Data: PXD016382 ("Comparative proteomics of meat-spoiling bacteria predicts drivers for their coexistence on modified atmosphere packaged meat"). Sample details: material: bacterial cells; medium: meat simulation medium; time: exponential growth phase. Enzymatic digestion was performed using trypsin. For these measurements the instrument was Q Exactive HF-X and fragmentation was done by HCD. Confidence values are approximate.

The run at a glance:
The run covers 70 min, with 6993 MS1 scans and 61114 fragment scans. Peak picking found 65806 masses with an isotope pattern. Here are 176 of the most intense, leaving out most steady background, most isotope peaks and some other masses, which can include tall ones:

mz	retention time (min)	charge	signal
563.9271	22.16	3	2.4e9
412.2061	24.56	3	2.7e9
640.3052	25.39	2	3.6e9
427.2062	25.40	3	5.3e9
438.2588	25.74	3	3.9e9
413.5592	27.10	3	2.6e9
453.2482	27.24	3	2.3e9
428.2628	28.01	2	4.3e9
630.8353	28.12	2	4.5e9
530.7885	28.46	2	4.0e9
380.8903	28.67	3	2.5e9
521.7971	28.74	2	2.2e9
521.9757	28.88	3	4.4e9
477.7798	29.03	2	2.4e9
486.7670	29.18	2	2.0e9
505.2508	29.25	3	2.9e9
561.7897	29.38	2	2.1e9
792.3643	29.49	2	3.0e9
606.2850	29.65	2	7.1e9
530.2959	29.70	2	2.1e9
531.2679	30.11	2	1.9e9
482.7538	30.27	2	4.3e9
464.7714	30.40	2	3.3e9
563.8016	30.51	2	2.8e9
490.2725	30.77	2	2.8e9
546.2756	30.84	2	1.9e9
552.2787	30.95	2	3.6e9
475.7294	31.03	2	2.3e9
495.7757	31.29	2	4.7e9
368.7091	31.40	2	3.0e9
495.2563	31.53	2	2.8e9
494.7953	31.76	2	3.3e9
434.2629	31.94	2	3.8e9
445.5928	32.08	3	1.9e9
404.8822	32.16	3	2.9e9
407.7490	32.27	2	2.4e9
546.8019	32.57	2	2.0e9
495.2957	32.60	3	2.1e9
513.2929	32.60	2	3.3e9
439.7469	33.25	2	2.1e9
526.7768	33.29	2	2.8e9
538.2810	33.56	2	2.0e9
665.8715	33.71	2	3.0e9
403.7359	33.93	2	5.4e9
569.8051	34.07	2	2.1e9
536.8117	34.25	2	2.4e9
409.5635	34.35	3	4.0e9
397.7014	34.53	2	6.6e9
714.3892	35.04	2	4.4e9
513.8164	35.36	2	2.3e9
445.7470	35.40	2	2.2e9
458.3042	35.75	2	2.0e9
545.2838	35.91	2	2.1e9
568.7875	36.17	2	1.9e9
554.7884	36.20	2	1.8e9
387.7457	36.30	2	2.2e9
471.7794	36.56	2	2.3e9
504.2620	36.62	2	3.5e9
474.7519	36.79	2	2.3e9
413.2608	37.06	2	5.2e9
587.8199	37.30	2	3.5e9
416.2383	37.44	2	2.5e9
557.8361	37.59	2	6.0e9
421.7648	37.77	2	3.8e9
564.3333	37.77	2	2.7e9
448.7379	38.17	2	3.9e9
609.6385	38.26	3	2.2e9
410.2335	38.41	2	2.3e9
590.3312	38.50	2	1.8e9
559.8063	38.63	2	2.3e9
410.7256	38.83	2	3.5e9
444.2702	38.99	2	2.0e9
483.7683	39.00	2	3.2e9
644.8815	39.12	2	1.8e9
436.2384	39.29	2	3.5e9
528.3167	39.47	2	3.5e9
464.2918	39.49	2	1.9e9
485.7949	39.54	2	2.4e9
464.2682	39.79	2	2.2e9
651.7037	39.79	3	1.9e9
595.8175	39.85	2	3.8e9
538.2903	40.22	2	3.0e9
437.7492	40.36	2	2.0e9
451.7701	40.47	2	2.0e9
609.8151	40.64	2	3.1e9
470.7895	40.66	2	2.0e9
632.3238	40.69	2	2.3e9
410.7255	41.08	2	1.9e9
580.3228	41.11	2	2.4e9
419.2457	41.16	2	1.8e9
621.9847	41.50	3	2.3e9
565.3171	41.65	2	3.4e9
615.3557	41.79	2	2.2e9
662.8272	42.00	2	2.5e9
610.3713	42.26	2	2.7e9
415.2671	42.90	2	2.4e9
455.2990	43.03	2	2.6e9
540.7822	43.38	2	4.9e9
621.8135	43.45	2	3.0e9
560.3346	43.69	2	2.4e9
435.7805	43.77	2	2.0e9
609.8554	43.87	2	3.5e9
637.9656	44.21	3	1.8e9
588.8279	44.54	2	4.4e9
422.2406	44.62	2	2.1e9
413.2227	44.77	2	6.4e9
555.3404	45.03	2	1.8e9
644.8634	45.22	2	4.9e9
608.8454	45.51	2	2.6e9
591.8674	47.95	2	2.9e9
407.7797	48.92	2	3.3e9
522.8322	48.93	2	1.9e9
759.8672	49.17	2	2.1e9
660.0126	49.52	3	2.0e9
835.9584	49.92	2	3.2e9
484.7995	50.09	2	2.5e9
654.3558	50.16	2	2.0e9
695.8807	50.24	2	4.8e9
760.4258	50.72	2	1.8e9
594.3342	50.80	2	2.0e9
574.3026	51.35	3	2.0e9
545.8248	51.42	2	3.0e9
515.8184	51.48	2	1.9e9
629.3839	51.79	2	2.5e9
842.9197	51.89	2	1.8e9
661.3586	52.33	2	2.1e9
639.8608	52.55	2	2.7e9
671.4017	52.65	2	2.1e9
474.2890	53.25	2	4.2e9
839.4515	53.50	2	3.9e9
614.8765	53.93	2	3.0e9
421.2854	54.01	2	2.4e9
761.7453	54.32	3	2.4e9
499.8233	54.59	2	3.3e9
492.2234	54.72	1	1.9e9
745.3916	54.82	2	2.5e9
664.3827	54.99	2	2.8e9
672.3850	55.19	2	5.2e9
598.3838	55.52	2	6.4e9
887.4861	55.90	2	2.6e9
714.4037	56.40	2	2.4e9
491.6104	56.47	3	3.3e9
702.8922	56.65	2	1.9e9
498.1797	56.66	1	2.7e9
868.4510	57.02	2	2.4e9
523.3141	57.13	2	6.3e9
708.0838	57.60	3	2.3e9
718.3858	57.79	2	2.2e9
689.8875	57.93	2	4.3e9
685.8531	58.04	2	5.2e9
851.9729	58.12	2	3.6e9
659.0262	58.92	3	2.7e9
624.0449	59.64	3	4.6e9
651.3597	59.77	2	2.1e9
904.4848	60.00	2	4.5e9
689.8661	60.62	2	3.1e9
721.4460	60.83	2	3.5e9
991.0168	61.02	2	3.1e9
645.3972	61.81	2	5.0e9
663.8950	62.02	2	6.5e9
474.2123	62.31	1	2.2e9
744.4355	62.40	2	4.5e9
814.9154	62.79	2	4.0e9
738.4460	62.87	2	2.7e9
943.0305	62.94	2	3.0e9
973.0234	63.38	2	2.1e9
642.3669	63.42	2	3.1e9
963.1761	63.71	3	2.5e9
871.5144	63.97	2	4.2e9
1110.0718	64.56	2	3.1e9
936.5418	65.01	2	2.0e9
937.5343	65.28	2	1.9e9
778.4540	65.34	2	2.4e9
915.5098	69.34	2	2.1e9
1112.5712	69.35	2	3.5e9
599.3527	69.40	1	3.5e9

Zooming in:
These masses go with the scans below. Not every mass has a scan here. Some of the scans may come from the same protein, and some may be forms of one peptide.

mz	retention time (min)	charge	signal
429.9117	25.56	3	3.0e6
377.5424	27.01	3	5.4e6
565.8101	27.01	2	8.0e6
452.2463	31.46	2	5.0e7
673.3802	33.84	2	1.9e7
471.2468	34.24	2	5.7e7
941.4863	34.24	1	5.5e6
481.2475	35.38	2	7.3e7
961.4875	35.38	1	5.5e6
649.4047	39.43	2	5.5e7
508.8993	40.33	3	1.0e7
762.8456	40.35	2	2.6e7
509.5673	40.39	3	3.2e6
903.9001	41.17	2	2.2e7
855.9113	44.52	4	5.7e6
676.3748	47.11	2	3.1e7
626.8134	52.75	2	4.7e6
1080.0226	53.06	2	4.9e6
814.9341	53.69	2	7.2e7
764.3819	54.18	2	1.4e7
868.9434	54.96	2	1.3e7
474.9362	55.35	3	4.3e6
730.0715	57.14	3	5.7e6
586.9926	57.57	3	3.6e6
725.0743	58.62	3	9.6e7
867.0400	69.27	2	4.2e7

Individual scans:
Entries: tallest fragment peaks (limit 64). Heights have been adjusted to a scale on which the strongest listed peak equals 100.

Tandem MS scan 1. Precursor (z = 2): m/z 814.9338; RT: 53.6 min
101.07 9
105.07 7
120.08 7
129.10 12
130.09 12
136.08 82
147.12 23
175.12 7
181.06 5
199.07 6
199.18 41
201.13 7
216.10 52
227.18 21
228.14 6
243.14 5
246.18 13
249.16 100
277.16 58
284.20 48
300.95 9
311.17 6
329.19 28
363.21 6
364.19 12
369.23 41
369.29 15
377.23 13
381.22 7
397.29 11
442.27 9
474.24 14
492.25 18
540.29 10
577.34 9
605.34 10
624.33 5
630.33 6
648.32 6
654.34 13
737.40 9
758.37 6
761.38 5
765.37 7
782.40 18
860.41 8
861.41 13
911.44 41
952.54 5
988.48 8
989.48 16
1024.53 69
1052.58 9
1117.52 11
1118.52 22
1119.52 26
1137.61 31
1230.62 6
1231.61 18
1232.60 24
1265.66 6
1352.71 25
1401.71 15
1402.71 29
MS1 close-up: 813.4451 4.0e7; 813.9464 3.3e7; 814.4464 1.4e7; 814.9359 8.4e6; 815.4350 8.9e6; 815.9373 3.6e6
Best candidate: YLSQILEQNYMVK
Confidence in the match: 0.99
From: CamS family sex pheromone protein (CKN69_01735, A0A2R7ZZA7)
Labelled peaks:
y1 147.12
y2 246.18
y3 377.23
y4 540.29
y5 654.34
y6 782.40
y7 911.44
y8 1024.53
y9 1137.61
y10 1265.66
y11 1352.71
b2 277.16
b3 364.19
b4 492.25
b5 605.34
y1-H2O 129.10
y1-NH3 130.09
y6-NH3 765.37
y10-H2O 2+ 624.33
b4-H2O 474.24
a2 249.16
a5 577.34
internal-IL-CO 199.18
internal-LS 201.13
internal-SQ 216.10
internal-IL 227.18
internal-LE 243.14
internal-LSQ-H2O 311.17
internal-LSQ 329.19
internal-LSQI 442.27
Imm-Q 101.07
Imm-Y 136.08

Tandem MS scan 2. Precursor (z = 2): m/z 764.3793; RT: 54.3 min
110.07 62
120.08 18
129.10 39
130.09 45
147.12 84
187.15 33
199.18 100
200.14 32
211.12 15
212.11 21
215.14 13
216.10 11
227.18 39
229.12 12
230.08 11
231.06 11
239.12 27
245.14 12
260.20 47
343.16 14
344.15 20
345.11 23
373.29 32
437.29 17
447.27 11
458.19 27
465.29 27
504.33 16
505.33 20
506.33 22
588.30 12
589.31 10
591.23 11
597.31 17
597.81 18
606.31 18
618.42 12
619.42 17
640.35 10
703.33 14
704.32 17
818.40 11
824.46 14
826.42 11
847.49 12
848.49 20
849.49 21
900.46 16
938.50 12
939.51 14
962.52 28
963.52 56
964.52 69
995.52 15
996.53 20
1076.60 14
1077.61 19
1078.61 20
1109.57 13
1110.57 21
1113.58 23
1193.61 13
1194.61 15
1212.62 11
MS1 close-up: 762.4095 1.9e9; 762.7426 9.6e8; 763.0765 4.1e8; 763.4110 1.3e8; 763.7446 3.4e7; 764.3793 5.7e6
Best candidate: DDLAGGVFFSEGVSK
Confidence in the match: 0.90
From: CamS family sex pheromone protein (CKN69_01735, A0A2R7ZZA7)
Labelled peaks:
y1 147.12
y6 606.31
y8 900.46
y11 1113.58
b2 231.06
b3 344.15
y1-H2O 129.10
y1-NH3 130.09
y6-H2O 588.30
y13-H2O 2+ 640.35
Imm-F 120.08

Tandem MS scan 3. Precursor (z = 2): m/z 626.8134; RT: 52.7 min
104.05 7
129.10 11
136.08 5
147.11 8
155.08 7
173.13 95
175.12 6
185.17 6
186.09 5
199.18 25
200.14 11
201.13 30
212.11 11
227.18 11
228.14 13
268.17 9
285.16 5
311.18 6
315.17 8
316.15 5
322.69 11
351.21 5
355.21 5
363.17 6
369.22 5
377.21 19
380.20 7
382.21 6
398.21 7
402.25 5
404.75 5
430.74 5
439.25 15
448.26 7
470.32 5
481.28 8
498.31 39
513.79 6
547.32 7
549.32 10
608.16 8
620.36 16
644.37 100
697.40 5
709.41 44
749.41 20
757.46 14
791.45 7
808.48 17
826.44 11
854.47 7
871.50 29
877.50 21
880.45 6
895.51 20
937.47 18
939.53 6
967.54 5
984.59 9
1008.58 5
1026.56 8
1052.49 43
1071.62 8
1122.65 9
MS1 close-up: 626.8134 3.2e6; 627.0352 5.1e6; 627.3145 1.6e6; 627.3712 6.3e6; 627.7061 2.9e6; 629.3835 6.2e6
Best candidate: SIDGMEAFLNR
Confidence in the match: 0.99
From: CamS family sex pheromone protein (CKN69_01735, A0A2R7ZZA7)
Labelled peaks:
y1 175.12
y3 402.25
y4 549.32
y5 620.36
y6 749.41
y7 880.45
y8 937.47
y9 1052.49
b2 201.13
b3 316.15
a2 173.13
Imm-M 104.05

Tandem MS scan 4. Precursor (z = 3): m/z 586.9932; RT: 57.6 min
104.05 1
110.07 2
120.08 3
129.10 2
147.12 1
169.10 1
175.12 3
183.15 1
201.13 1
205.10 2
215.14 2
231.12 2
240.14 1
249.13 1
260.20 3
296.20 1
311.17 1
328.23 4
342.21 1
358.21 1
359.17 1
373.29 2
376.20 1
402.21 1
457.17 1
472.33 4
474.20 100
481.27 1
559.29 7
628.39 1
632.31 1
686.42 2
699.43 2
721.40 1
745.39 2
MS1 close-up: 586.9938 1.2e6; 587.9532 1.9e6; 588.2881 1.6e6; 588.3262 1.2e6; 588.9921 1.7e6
Best candidate: FGLPAAAMAMVAAAKPNK
Confidence in the match: 0.85
Other candidates: something else 0.15
From: PTS mannose transporter subunit IIC (CKN69_02765, A0A7Z8CZL2)
Labelled peaks:
y1 147.12
y3 358.21
y6 628.39
y15 2+ 721.40
y15 3+ 481.27
b2 205.10
y1-H2O 129.10
Imm-M 104.05
Imm-F 120.08

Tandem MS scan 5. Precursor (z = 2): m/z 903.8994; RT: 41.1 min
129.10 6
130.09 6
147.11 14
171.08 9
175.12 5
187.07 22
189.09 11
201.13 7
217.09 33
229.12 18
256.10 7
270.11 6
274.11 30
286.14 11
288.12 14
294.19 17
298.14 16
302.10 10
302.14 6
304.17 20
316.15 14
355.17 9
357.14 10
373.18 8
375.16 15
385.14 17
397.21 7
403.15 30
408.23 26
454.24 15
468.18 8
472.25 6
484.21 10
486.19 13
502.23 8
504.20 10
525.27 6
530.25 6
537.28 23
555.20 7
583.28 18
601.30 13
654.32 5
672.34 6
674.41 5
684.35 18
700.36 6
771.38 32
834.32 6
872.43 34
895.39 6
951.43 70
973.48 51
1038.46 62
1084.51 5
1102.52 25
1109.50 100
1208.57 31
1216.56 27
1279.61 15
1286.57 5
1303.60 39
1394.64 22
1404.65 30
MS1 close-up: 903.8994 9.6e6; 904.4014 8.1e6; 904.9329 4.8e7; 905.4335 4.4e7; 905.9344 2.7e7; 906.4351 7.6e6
Best candidate: TDGETSNETTSFENFK
Confidence in the match: 0.99
From: a variant or close relative of CamS family sex pheromone protein (CKN69_01735, A0A2R7ZZA7)
Labelled peaks:
y1 147.11
y2 294.19
y3 408.23
y4 537.28
y5 684.35
y6 771.38
y7 872.43
y8 973.48
y9 1102.52
y10 1216.56
y11 1303.60
y12 1404.65
b2 217.09
b3 274.11
b4 403.15
b5 504.20
b8 834.32
y1-H2O 129.10
y1-NH3 130.09
y9-H2O 1084.51
y11-NH3 1286.57
b3-H2O 256.10
b4-H2O 385.14
b5-H2O 486.19
a2 189.09
a4 375.16
precursor-NH3 2+ 895.39
internal-GE 187.07
internal-GET-H2O 270.11
internal-GET 288.12
internal-DGE 302.10

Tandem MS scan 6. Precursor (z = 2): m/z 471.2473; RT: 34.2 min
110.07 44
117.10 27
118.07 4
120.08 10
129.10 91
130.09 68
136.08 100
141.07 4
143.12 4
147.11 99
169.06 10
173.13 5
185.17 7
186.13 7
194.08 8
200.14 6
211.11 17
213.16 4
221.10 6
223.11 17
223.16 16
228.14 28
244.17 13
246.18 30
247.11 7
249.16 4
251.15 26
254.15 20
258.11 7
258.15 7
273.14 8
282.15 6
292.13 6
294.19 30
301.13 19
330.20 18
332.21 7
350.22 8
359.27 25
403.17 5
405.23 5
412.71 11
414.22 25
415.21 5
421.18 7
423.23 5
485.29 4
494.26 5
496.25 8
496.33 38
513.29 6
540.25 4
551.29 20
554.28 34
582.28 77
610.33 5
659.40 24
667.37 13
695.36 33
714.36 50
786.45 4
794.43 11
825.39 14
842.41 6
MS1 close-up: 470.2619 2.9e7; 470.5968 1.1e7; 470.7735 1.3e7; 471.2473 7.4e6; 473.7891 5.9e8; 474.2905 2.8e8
Best candidate: VQYGAEFK
Confidence in the match: 0.99
From: CamS family sex pheromone protein (CKN69_01735, A0A2R7ZZA7)
Labelled peaks:
y1 147.11
y2 294.19
y3 423.23
y4 494.26
y5 551.29
y6 714.36
y7 842.41
b2 228.14
y1-H2O 129.10
y1-NH3 130.09
y7-NH3 825.39
y7-H2O 2+ 412.71
b2-NH3 211.11
a2 200.14
internal-GAE 258.11
internal-YGA 292.13
internal-YGAE 421.18
Imm-F 120.08
Imm-Y 136.08

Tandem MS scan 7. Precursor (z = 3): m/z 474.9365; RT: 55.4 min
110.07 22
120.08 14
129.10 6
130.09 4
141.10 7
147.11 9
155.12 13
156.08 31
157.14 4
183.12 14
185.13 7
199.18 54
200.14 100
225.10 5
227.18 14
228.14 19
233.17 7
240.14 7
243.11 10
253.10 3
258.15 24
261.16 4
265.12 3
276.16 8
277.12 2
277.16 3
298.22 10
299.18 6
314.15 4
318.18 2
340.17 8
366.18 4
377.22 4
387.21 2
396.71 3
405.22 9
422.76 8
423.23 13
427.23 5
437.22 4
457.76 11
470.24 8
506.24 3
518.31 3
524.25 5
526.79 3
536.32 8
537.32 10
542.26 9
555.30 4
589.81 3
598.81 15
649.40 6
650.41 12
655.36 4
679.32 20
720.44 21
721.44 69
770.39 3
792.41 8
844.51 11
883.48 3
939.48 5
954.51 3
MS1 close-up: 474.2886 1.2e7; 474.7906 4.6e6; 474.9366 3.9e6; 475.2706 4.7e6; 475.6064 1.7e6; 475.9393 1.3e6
Best candidate: LLSGLFIHDLASH
Confidence in the match: 0.99
From: DUF1015 family protein (MX635_08320, A0AAW8R9E8)
Labelled peaks:
y1 156.08
y2 243.11
y3 314.15
y4 427.23
y5 542.26
y6 679.32
y6 2+ 340.17
y7 792.41
y7 2+ 396.71
y8 939.48
y8 2+ 470.24
y9 2+ 526.79
y10 2+ 555.30
y11 2+ 598.81
y12 2+ 655.36
b2 227.18
y2-H2O 225.10
y5-H2O 524.25
y11-H2O 2+ 589.81
a2 199.18
internal-LSG-H2O 240.14
internal-LSG 258.15
internal-GLF 318.18
internal-IHD 366.18
internal-SGLF 405.22
internal-HDLA 437.22
Imm-H 110.07
Imm-F 120.08
Looks chimeric with: NIALLFEK (2+), giving y1 147.11, b2 228.14, y2 276.16, b3 299.18, y3 423.23, y4 536.32, y5 649.40, y6 720.44

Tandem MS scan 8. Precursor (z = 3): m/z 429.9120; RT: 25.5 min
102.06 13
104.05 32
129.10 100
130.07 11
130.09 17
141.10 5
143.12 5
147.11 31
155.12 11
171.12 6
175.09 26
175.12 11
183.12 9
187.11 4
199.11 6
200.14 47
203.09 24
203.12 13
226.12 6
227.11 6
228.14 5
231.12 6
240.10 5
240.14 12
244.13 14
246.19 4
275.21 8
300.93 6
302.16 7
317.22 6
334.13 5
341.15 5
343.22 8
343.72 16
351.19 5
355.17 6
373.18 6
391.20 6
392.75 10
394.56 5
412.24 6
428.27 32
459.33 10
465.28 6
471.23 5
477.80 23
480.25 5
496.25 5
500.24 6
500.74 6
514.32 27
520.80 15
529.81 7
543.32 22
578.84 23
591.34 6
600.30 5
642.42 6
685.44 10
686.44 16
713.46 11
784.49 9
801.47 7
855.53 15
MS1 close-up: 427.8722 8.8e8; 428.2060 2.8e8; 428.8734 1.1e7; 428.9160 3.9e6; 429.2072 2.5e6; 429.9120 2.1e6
Best candidate: MAMVAAAKPNKR
Confidence in the match: 0.99
From: PTS mannose transporter subunit IIC (CKN69_02765, A0A7Z8CZL2)
Labelled peaks:
y1 175.12
y4 514.32
y5 642.42
y6 713.46
y7 784.49
y7 2+ 392.75
y8 855.53
y8 2+ 428.27
y9 2+ 477.80
y10 2+ 543.32
y11 2+ 578.84
b2 203.09
b3 334.13
a2 175.09
internal-AMV 302.16
Imm-M 104.05

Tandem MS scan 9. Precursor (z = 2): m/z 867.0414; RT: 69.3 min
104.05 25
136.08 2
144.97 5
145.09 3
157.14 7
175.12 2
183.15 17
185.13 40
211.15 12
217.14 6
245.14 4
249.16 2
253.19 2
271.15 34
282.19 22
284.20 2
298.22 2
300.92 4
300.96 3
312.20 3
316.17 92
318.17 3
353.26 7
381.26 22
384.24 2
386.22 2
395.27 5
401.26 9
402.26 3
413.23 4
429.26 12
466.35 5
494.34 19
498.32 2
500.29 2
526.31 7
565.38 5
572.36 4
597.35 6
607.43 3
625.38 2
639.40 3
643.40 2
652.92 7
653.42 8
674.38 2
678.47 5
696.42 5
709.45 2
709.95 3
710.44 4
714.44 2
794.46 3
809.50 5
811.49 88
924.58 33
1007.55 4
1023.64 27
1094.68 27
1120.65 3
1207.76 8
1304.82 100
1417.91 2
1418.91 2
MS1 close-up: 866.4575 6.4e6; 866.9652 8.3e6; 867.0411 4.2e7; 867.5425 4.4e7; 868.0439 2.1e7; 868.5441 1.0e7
Best candidate: ALMLPIAVLPAAGLLNR
Confidence in the match: 0.99
From: PTS mannose transporter subunit IIC (CKN69_02765, A0A7Z8CZL2)
Labelled peaks:
y1 175.12
y5 572.36
y6 643.40
y7 714.44
y8 811.49
y9 924.58
y10 1023.64
y11 1094.68
y12 1207.76
y13 1304.82
y13 2+ 652.92
y14 1417.91
y14 2+ 709.45
b2 185.13
b3 316.17
b4 429.26
b5 526.31
b6 639.40
b7 710.44
b8 809.50
y8-NH3 794.46
a2 157.14
a4 401.26
a5 498.32
internal-LP-CO 183.15
internal-LP 211.15
internal-LM-CO 217.14
internal-LM 245.14
internal-PIA 282.19
internal-IAV 284.20
internal-PIAV 381.26
internal-LPIA 395.27
internal-PIAVL 494.34
Imm-M 104.05
y13 2+ isotope 653.42
y14 2+ isotope 709.95
y14 isotope 1418.91
Looks chimeric with: TPLTSIIGYLGLIEDK (2+), giving b3 312.20, y6 674.38, y9 1007.55, y10 1120.65

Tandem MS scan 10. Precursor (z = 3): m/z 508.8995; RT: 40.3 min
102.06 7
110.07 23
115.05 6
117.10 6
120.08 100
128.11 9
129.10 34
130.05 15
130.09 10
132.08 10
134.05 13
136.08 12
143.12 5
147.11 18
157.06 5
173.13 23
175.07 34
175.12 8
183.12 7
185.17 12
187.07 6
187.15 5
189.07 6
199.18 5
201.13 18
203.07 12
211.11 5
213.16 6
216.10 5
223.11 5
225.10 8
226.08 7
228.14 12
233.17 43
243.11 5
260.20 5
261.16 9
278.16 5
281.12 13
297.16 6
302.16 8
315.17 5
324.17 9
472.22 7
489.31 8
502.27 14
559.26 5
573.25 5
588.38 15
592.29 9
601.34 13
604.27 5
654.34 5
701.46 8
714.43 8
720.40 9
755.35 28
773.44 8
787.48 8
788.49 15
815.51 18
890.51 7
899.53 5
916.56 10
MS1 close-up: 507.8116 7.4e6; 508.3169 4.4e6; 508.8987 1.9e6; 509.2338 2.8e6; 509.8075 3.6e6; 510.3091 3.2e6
Best candidate: DSGEKEFQSHVFD
Confidence in the match: 0.90
From: CamS family sex pheromone protein (CKN69_01735, A0A2R7ZZA7)
Labelled peaks:
y1 134.05
y2 281.12
b2 203.07
b10 2+ 573.25
a2 175.07
internal-SHV 324.17
Imm-E 102.06
Imm-H 110.07
Imm-F 120.08
Looks chimeric with: VTNLVQTIK (2+), giving y1 147.11, b2 201.13, y2 260.20, b3 315.17, y4 489.31, y5 588.38, y6 701.46, y7 815.51, y8 916.56

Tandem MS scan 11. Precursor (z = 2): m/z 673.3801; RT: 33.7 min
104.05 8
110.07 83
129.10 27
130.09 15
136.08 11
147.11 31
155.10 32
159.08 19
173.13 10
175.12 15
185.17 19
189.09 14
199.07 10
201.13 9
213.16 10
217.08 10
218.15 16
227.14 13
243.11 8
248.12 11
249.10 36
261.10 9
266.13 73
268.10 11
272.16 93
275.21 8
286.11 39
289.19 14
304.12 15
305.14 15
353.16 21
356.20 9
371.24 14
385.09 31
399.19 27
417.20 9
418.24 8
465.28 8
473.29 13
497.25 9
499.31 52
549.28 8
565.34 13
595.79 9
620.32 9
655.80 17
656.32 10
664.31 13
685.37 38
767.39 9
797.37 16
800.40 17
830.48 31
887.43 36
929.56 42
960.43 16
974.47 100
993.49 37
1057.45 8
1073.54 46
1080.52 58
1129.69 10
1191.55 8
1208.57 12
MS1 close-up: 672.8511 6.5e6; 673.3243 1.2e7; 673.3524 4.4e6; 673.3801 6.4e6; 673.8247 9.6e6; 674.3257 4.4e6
Best candidate: DTSIVNEQALKK
Confidence in the match: 0.99
From: PTS mannose transporter subunit IIC (CKN69_02765, A0A7Z8CZL2)
Labelled peaks:
y1 147.11
y2 275.21
y7 830.48
y8 929.56
y8 2+ 465.28
y10 2+ 565.34
b2 217.08
b3 304.12
b4 417.20
y1-H2O 129.10
y1-NH3 130.09
b2-H2O 199.07
b3-H2O 286.11
b4-H2O 399.19
a2 189.09
Looks chimeric with: HQSPEFAMEAAK (2+), giving y2 218.15, b2 266.13, b3 353.16, y4 418.24, y5 549.28, y6 620.32, y7 767.39, b7 797.37, y9 993.49, y10 1080.52

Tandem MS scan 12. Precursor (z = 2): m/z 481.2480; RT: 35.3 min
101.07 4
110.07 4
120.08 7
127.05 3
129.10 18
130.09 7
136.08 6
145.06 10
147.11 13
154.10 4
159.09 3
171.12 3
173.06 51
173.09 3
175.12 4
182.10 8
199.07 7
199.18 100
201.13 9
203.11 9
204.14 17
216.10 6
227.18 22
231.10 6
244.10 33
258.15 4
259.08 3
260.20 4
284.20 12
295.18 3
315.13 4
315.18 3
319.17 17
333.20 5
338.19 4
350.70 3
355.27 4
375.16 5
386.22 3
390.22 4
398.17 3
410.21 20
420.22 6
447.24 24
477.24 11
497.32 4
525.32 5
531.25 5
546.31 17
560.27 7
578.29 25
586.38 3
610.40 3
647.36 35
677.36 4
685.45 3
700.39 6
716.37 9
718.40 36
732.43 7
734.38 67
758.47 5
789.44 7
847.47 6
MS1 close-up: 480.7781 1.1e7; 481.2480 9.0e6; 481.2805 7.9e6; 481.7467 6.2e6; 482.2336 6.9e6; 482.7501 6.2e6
Best candidate: DGAATVGGWK
Confidence in the match: 0.99
From: CamS family sex pheromone protein (CKN69_01735, A0A2R7ZZA7)
Labelled peaks:
y1 147.11
y2 333.20
y3 390.22
y4 447.24
y5 546.31
y6 647.36
y7 718.40
y8 789.44
b2 173.06
b3 244.10
b4 315.13
y1-H2O 129.10
y1-NH3 130.09
y6-H2O 2+ 315.18
y7-H2O 700.39
y7-H2O 2+ 350.70
y8-H2O 2+ 386.22
a2 145.06
a3 216.10
internal-TVG 258.15
Imm-W 159.09

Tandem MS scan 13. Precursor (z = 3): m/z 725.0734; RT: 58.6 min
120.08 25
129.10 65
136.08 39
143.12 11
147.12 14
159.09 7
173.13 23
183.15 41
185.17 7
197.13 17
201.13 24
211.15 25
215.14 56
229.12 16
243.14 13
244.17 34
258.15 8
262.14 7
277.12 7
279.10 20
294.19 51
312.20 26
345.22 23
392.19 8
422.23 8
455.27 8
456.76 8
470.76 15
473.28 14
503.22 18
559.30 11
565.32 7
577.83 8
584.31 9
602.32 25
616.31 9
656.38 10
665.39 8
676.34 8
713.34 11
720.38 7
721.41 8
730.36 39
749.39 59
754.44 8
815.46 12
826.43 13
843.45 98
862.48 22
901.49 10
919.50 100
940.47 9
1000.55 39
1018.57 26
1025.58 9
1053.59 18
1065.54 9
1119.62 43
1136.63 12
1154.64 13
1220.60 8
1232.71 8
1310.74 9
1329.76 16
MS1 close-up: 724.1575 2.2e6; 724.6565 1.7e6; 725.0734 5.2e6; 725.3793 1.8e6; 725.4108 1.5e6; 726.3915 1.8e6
Best candidate: KMEGLGNIPITVGLFEQTPK picked at isotope +1
Confidence in the match: 0.99
From: CamS family sex pheromone protein (CKN69_01735, A0A2R7ZZA7)
Labelled peaks:
y1 147.12
y2 244.17
y3 345.22
y4 473.28
y5 602.32
y6 749.39
y7 862.48
y8 919.50
y9 1018.57
y10 1119.62
y11 1232.71
y12 1329.76
y12 2+ 665.39
b5 559.30
b7 730.36
b8 843.45
b8 2+ 422.23
b9 2+ 470.76
b10 1053.59
b11 1154.64
b11 2+ 577.83
b13 1310.74
y1-H2O 129.10
y4-H2O 455.27
y5-H2O 584.31
y8-H2O 901.49
y12-H2O 2+ 656.38
b7-NH3 713.34
b8-NH3 826.43
b11-H2O 1136.63
a8 815.46
internal-TV-CO 173.13
internal-IP-CO 183.15
internal-IT-H2O 197.13
internal-TV 201.13
internal-IP 211.15
internal-IT 215.14
internal-TVG 258.15
internal-FE 277.12
internal-PIT-H2O 294.19
internal-PIT 312.20
Imm-F 120.08

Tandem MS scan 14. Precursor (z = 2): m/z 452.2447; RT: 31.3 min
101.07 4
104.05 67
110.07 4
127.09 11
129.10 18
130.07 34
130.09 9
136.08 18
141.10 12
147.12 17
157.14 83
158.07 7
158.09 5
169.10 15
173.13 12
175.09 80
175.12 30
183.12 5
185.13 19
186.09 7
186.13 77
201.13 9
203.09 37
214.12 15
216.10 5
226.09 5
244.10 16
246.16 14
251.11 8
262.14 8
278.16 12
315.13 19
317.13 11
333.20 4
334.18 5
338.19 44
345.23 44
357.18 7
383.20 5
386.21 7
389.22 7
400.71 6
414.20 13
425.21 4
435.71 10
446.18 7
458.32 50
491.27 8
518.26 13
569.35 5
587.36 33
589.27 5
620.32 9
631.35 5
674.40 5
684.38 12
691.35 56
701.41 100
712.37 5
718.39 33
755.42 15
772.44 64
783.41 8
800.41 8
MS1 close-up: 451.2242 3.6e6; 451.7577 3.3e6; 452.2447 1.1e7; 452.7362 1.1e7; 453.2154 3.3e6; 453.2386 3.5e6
Best candidate: MANEIVAR
Confidence in the match: 0.99
From: CamS family sex pheromone protein (CKN69_01735, A0A2R7ZZA7)
Labelled peaks:
y1 175.12
y2 246.16
y3 345.23
y4 458.32
y5 587.36
y6 701.41
y7 772.44
b2 203.09
b3 317.13
b4 446.18
y1-NH3 158.09
y5-H2O 569.35
y6-NH3 684.38
y7-NH3 755.42
a2 175.09
internal-AN 186.09
internal-NE-CO 216.10
internal-NE-H2O 226.09
internal-NE 244.10
internal-ANE 315.13
internal-NEI 357.18
Imm-M 104.05

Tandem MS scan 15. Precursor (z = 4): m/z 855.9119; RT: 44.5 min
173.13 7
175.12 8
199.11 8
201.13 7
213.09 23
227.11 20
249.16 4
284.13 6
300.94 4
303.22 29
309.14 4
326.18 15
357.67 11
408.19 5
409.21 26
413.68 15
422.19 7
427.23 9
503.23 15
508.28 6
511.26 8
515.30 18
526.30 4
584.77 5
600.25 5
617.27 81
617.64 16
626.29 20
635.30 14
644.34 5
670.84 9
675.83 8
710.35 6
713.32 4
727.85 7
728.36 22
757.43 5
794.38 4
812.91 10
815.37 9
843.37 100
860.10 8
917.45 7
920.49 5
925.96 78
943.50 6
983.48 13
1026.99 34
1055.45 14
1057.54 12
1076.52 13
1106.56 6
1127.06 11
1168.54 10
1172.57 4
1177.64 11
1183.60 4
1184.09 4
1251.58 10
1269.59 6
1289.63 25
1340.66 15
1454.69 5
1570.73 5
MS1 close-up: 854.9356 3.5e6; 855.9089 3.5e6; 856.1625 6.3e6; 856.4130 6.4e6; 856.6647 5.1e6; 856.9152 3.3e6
Best candidate: RSSGDNPEPDLTVSDPEGLNPADNGELEPDKR
Confidence in the match: 0.99
From: CamS family sex pheromone protein (CKN69_01735, A0A2R7ZZA7)
Labelled peaks:
y1 175.12
y2 303.22
y4 515.30
y5 644.34
y6 757.43
y8 943.50
y9 1057.54
y10 1172.57
y12 1340.66
y12 2+ 670.84
y13 1454.69
y13 2+ 727.85
y15 2+ 812.91
y17 2+ 925.96
y17 3+ 617.64
y18 2+ 983.48
y19 2+ 1026.99
y20 2+ 1076.52
y21 2+ 1127.06
y22 2+ 1183.60
y24 2+ 1289.63
y24 3+ 860.10
b5 503.23
b6 617.27
b6 2+ 309.14
b7 2+ 357.67
b8 843.37
b8 2+ 422.19
b10 1055.45
b11 1168.54
b11 2+ 584.77
b12 1269.59
b12 2+ 635.30
b14 2+ 728.36
b15 1570.73
y17-NH3 2+ 917.45
b6-NH3 600.25
b8-NH3 2+ 413.68
b12-H2O 1251.58
b12-H2O 2+ 626.29
b13-H2O 2+ 675.83
a8 815.37
internal-TV-CO 173.13
internal-PE-CO 199.11
internal-TV 201.13
internal-PD 213.09
internal-PE 227.11
internal-PEG 284.13
internal-PDL 326.18
internal-PDLT 427.23
internal-PEGLN 511.26
internal-PDLTV 526.30

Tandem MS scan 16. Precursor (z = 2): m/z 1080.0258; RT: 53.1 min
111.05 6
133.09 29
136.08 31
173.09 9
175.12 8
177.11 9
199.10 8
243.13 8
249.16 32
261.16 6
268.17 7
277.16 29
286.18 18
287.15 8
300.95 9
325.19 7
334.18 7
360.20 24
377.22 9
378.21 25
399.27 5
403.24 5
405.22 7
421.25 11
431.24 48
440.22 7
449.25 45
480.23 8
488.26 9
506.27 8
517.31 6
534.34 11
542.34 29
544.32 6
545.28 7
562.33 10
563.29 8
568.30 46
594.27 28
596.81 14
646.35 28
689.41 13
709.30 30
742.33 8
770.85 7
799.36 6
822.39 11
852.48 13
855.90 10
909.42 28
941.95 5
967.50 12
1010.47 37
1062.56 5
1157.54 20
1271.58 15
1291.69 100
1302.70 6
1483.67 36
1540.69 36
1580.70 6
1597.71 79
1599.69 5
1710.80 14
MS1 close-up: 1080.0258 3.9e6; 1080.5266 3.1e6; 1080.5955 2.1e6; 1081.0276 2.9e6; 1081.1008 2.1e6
Best candidate: YITALGGPDNFTSIDNCTTR
Confidence in the match: 0.99
From: PTS mannose transporter subunit IIC (CKN69_02765, A0A7Z8CZL2)
Labelled peaks:
y1 175.12
y3 377.22
y4 480.23
y5 594.27
y6 709.30
y7 822.39
y8 909.42
y9 1010.47
y10 1157.54
y11 1271.58
y13 1483.67
y13 2+ 742.33
y14 1540.69
y14 2+ 770.85
y15 1597.71
y15 2+ 799.36
y16 1710.80
y16 2+ 855.90
y18 2+ 941.95
b2 277.16
b3 378.21
b4 449.25
b5 562.33
y15-NH3 1580.70
b3-H2O 360.20
b4-H2O 431.24
b5-H2O 544.32
a2 249.16
a4 421.25
a5 534.34
internal-TA 173.09
internal-ITA-H2O 268.17
internal-ITA 286.18
internal-LGGP 325.19
internal-ITAL 399.27
Imm-Y 136.08

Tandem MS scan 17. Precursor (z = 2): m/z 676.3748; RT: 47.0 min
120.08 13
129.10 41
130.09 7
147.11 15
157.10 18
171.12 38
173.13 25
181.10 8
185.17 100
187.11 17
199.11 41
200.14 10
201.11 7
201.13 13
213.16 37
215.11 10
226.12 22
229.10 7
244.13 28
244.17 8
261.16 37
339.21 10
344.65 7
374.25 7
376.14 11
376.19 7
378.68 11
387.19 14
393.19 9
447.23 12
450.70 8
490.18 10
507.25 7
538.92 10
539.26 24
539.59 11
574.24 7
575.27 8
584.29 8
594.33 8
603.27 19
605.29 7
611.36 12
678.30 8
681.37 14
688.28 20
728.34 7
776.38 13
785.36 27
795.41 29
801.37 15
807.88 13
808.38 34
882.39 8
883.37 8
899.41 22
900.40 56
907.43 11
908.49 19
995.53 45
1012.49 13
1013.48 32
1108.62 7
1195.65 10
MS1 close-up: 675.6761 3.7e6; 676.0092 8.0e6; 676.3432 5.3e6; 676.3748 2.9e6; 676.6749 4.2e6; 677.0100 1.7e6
Best candidate: GVSLSLNSGYNIK
Confidence in the match: 0.99
From: CamS family sex pheromone protein (CKN69_01735, A0A2R7ZZA7)
Labelled peaks:
y1 147.11
y3 374.25
y5 594.33
y6 681.37
y7 795.41
y8 908.49
y9 995.53
y10 1108.62
y11 1195.65
b2 157.10
b3 244.13
y1-NH3 130.09
b3-H2O 226.12
b4-H2O 339.21
a2 129.10

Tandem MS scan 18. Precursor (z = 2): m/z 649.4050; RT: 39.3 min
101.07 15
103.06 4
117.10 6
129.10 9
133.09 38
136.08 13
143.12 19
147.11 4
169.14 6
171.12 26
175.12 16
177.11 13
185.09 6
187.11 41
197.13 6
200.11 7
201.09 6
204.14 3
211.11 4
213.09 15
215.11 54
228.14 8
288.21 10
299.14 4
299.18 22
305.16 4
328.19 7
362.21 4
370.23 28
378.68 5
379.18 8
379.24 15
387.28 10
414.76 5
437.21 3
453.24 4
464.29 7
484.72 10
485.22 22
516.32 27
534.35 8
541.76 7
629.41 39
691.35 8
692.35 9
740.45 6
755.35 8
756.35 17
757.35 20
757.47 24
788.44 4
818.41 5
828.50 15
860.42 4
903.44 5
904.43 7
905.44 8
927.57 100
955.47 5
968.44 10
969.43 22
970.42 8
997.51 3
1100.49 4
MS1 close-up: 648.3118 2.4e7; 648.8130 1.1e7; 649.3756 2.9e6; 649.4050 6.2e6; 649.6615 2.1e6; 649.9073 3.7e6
Best candidate: no reliable match

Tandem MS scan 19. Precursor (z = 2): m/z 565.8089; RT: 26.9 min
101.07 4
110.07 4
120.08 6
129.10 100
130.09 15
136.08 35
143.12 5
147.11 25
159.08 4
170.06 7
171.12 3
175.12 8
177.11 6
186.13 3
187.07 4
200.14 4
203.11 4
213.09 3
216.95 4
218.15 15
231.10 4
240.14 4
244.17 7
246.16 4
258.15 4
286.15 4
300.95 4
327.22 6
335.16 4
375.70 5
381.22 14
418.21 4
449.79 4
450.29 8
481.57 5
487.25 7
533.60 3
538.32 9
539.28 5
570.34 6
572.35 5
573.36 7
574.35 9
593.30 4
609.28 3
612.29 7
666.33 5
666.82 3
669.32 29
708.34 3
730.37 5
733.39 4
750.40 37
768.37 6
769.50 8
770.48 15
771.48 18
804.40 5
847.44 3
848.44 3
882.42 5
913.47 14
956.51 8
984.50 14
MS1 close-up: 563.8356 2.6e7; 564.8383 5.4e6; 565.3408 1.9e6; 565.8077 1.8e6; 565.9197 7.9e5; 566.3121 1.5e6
Best candidate: GIRPNPDYAK
Confidence in the match: 0.99
From: DUF1015 family protein (MX635_08320, A0AAW8R9E8)
Labelled peaks:
y1 147.11
y2 218.15
y3 381.22
y5 593.30
y7 804.40
b2 171.12
b3 327.22
b5 538.32
b7 750.40
b7 2+ 375.70
b8 913.47
b9 984.50
y1-H2O 129.10
y1-NH3 130.09
y2-H2O 200.14
a2 143.12
a9 956.51
Imm-Y 136.08

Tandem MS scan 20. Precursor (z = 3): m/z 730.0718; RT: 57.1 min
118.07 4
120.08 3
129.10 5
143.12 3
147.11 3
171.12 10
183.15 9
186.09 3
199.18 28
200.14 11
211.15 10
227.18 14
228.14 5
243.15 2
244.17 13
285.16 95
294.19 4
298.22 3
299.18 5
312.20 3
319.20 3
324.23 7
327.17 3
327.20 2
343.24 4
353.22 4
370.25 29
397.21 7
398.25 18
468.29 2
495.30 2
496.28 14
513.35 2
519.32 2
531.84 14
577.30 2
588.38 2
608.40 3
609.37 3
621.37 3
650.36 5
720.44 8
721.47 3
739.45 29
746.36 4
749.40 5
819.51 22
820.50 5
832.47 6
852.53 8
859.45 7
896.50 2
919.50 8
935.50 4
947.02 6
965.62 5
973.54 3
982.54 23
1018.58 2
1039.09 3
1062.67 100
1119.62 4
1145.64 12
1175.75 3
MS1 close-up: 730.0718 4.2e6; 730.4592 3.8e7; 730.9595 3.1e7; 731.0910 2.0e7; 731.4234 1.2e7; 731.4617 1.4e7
Best candidate: KM(ox)EGLGNIPITVGLFEQTPK
Confidence in the match: 0.90
From: CamS family sex pheromone protein (CKN69_01735, A0A2R7ZZA7)
Labelled peaks:
y1 147.11
y2 244.17
y8 919.50
y9 1018.58
y10 1119.62
b7 746.36
b8 859.45
y1-H2O 129.10
y3-H2O 327.20
y4-H2O 2+ 228.14
b11-NH3 2+ 577.30
Imm-F 120.08

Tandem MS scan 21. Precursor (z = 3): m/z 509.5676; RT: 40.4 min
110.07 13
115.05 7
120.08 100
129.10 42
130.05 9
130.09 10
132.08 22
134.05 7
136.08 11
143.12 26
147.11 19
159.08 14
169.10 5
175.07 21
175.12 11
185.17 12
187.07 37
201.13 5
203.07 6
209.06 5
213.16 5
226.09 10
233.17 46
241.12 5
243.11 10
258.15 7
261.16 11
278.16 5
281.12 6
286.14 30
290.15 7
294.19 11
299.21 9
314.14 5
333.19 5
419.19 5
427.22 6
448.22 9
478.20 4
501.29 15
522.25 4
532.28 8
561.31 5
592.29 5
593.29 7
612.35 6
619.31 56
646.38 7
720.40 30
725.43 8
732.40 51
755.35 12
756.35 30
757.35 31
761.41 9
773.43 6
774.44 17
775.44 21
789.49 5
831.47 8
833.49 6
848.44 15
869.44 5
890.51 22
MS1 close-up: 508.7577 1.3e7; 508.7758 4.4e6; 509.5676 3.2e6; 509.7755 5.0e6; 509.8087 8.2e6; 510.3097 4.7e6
Best candidate: no confident match

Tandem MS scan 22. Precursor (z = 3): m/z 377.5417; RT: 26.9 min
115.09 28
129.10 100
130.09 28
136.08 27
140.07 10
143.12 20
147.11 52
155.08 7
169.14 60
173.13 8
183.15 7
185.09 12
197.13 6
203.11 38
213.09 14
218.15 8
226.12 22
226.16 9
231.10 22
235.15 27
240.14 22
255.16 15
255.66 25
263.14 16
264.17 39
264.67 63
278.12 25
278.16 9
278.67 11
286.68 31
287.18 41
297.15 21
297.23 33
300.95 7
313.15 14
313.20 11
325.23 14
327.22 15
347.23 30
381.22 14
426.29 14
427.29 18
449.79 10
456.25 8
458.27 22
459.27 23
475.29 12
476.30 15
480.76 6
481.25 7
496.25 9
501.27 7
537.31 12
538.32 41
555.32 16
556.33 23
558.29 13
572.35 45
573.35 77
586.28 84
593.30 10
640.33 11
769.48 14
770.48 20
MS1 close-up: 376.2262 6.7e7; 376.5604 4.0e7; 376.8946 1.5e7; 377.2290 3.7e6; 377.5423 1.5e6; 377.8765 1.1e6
The same neutral mass as scan 19, at another charge and at about the same time. Recurring here: that scan's b3, b5, y1, y2, y3 and y5.
Best candidate: GIRPNPDYAK
Confidence in the match: 0.99
From: DUF1015 family protein (MX635_08320, A0AAW8R9E8)
Labelled peaks:
y1 147.11
y2 218.15
y3 381.22
y4 496.25
y5 593.30
y5 2+ 297.15
y8 2+ 480.76
b3 327.22
b5 538.32
y1-H2O 129.10
y1-NH3 130.09
a2 143.12
Imm-Y 136.08
Looks chimeric with: TEKPVPQSLK (3+), giving b2 231.10, y3 347.23, b4 456.25, y4 475.29, b5 555.32, y5 572.35

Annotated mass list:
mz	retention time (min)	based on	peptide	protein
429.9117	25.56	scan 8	MAMVAAAKPNKR	PTS mannose transporter subunit IIC (A0A7Z8CZL2)
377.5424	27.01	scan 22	GIRPNPDYAK	DUF1015 family protein (A0AAW8R9E8)
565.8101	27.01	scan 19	GIRPNPDYAK	DUF1015 family protein (A0AAW8R9E8)
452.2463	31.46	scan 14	MANEIVAR	CamS family sex pheromone protein (A0A2R7ZZA7)
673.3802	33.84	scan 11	DTSIVNEQALKK	PTS mannose transporter subunit IIC (A0A7Z8CZL2)
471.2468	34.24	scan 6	VQYGAEFK	CamS family sex pheromone protein (A0A2R7ZZA7)
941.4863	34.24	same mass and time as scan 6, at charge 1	VQYGAEFK	CamS family sex pheromone protein (A0A2R7ZZA7)
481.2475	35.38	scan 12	DGAATVGGWK	CamS family sex pheromone protein (A0A2R7ZZA7)
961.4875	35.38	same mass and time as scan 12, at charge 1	DGAATVGGWK	CamS family sex pheromone protein (A0A2R7ZZA7)
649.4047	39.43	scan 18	not assigned	-
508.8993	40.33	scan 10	DSGEKEFQSHVFD	CamS family sex pheromone protein (A0A2R7ZZA7)
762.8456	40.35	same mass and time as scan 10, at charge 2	DSGEKEFQSHVFD	CamS family sex pheromone protein (A0A2R7ZZA7)
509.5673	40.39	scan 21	not assigned	-
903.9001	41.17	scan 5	TDGETSNETTSFENFK	a variant or close relative of CamS family sex pheromone protein (A0A2R7ZZA7)
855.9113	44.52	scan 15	RSSGDNPEPDLTVSDPEGLNPADNGELEPDKR	CamS family sex pheromone protein (A0A2R7ZZA7)
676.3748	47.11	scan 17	GVSLSLNSGYNIK	CamS family sex pheromone protein (A0A2R7ZZA7)
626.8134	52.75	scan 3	SIDGMEAFLNR	CamS family sex pheromone protein (A0A2R7ZZA7)
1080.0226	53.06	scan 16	YITALGGPDNFTSIDNCTTR	PTS mannose transporter subunit IIC (A0A7Z8CZL2)
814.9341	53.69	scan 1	YLSQILEQNYMVK	CamS family sex pheromone protein (A0A2R7ZZA7)
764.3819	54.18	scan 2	DDLAGGVFFSEGVSK	CamS family sex pheromone protein (A0A2R7ZZA7)
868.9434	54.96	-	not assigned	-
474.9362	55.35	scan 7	LLSGLFIHDLASH	DUF1015 family protein (A0AAW8R9E8)
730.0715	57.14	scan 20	KM(ox)EGLGNIPITVGLFEQTPK	CamS family sex pheromone protein (A0A2R7ZZA7)
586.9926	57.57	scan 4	FGLPAAAMAMVAAAKPNK	PTS mannose transporter subunit IIC (A0A7Z8CZL2)
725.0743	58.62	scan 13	KMEGLGNIPITVGLFEQTPK picked at isotope +1	CamS family sex pheromone protein (A0A2R7ZZA7)
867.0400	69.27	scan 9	ALMLPIAVLPAAGLLNR	PTS mannose transporter subunit IIC (A0A7Z8CZL2)

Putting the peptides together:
- Scans 1, 2, 3, 5, 6, 10, 12, 13, 14, 15, 17 and 20: 11 peptides of CamS family sex pheromone protein (CKN69_01735, A0A2R7ZZA7) or of its close relatives.
- Scans 4, 8, 9, 11 and 16: 5 peptides of PTS mannose transporter subunit IIC (CKN69_02765, A0A7Z8CZL2). These scans cover residues 11-27, 236-254, 409-428 and 435-446 of its 481 residues.
- Scans 7, 19 and 22: 2 peptides of DUF1015 family protein (MX635_08320, A0AAW8R9E8). These scans cover residues 9-18 and 402-414 of its 414 residues.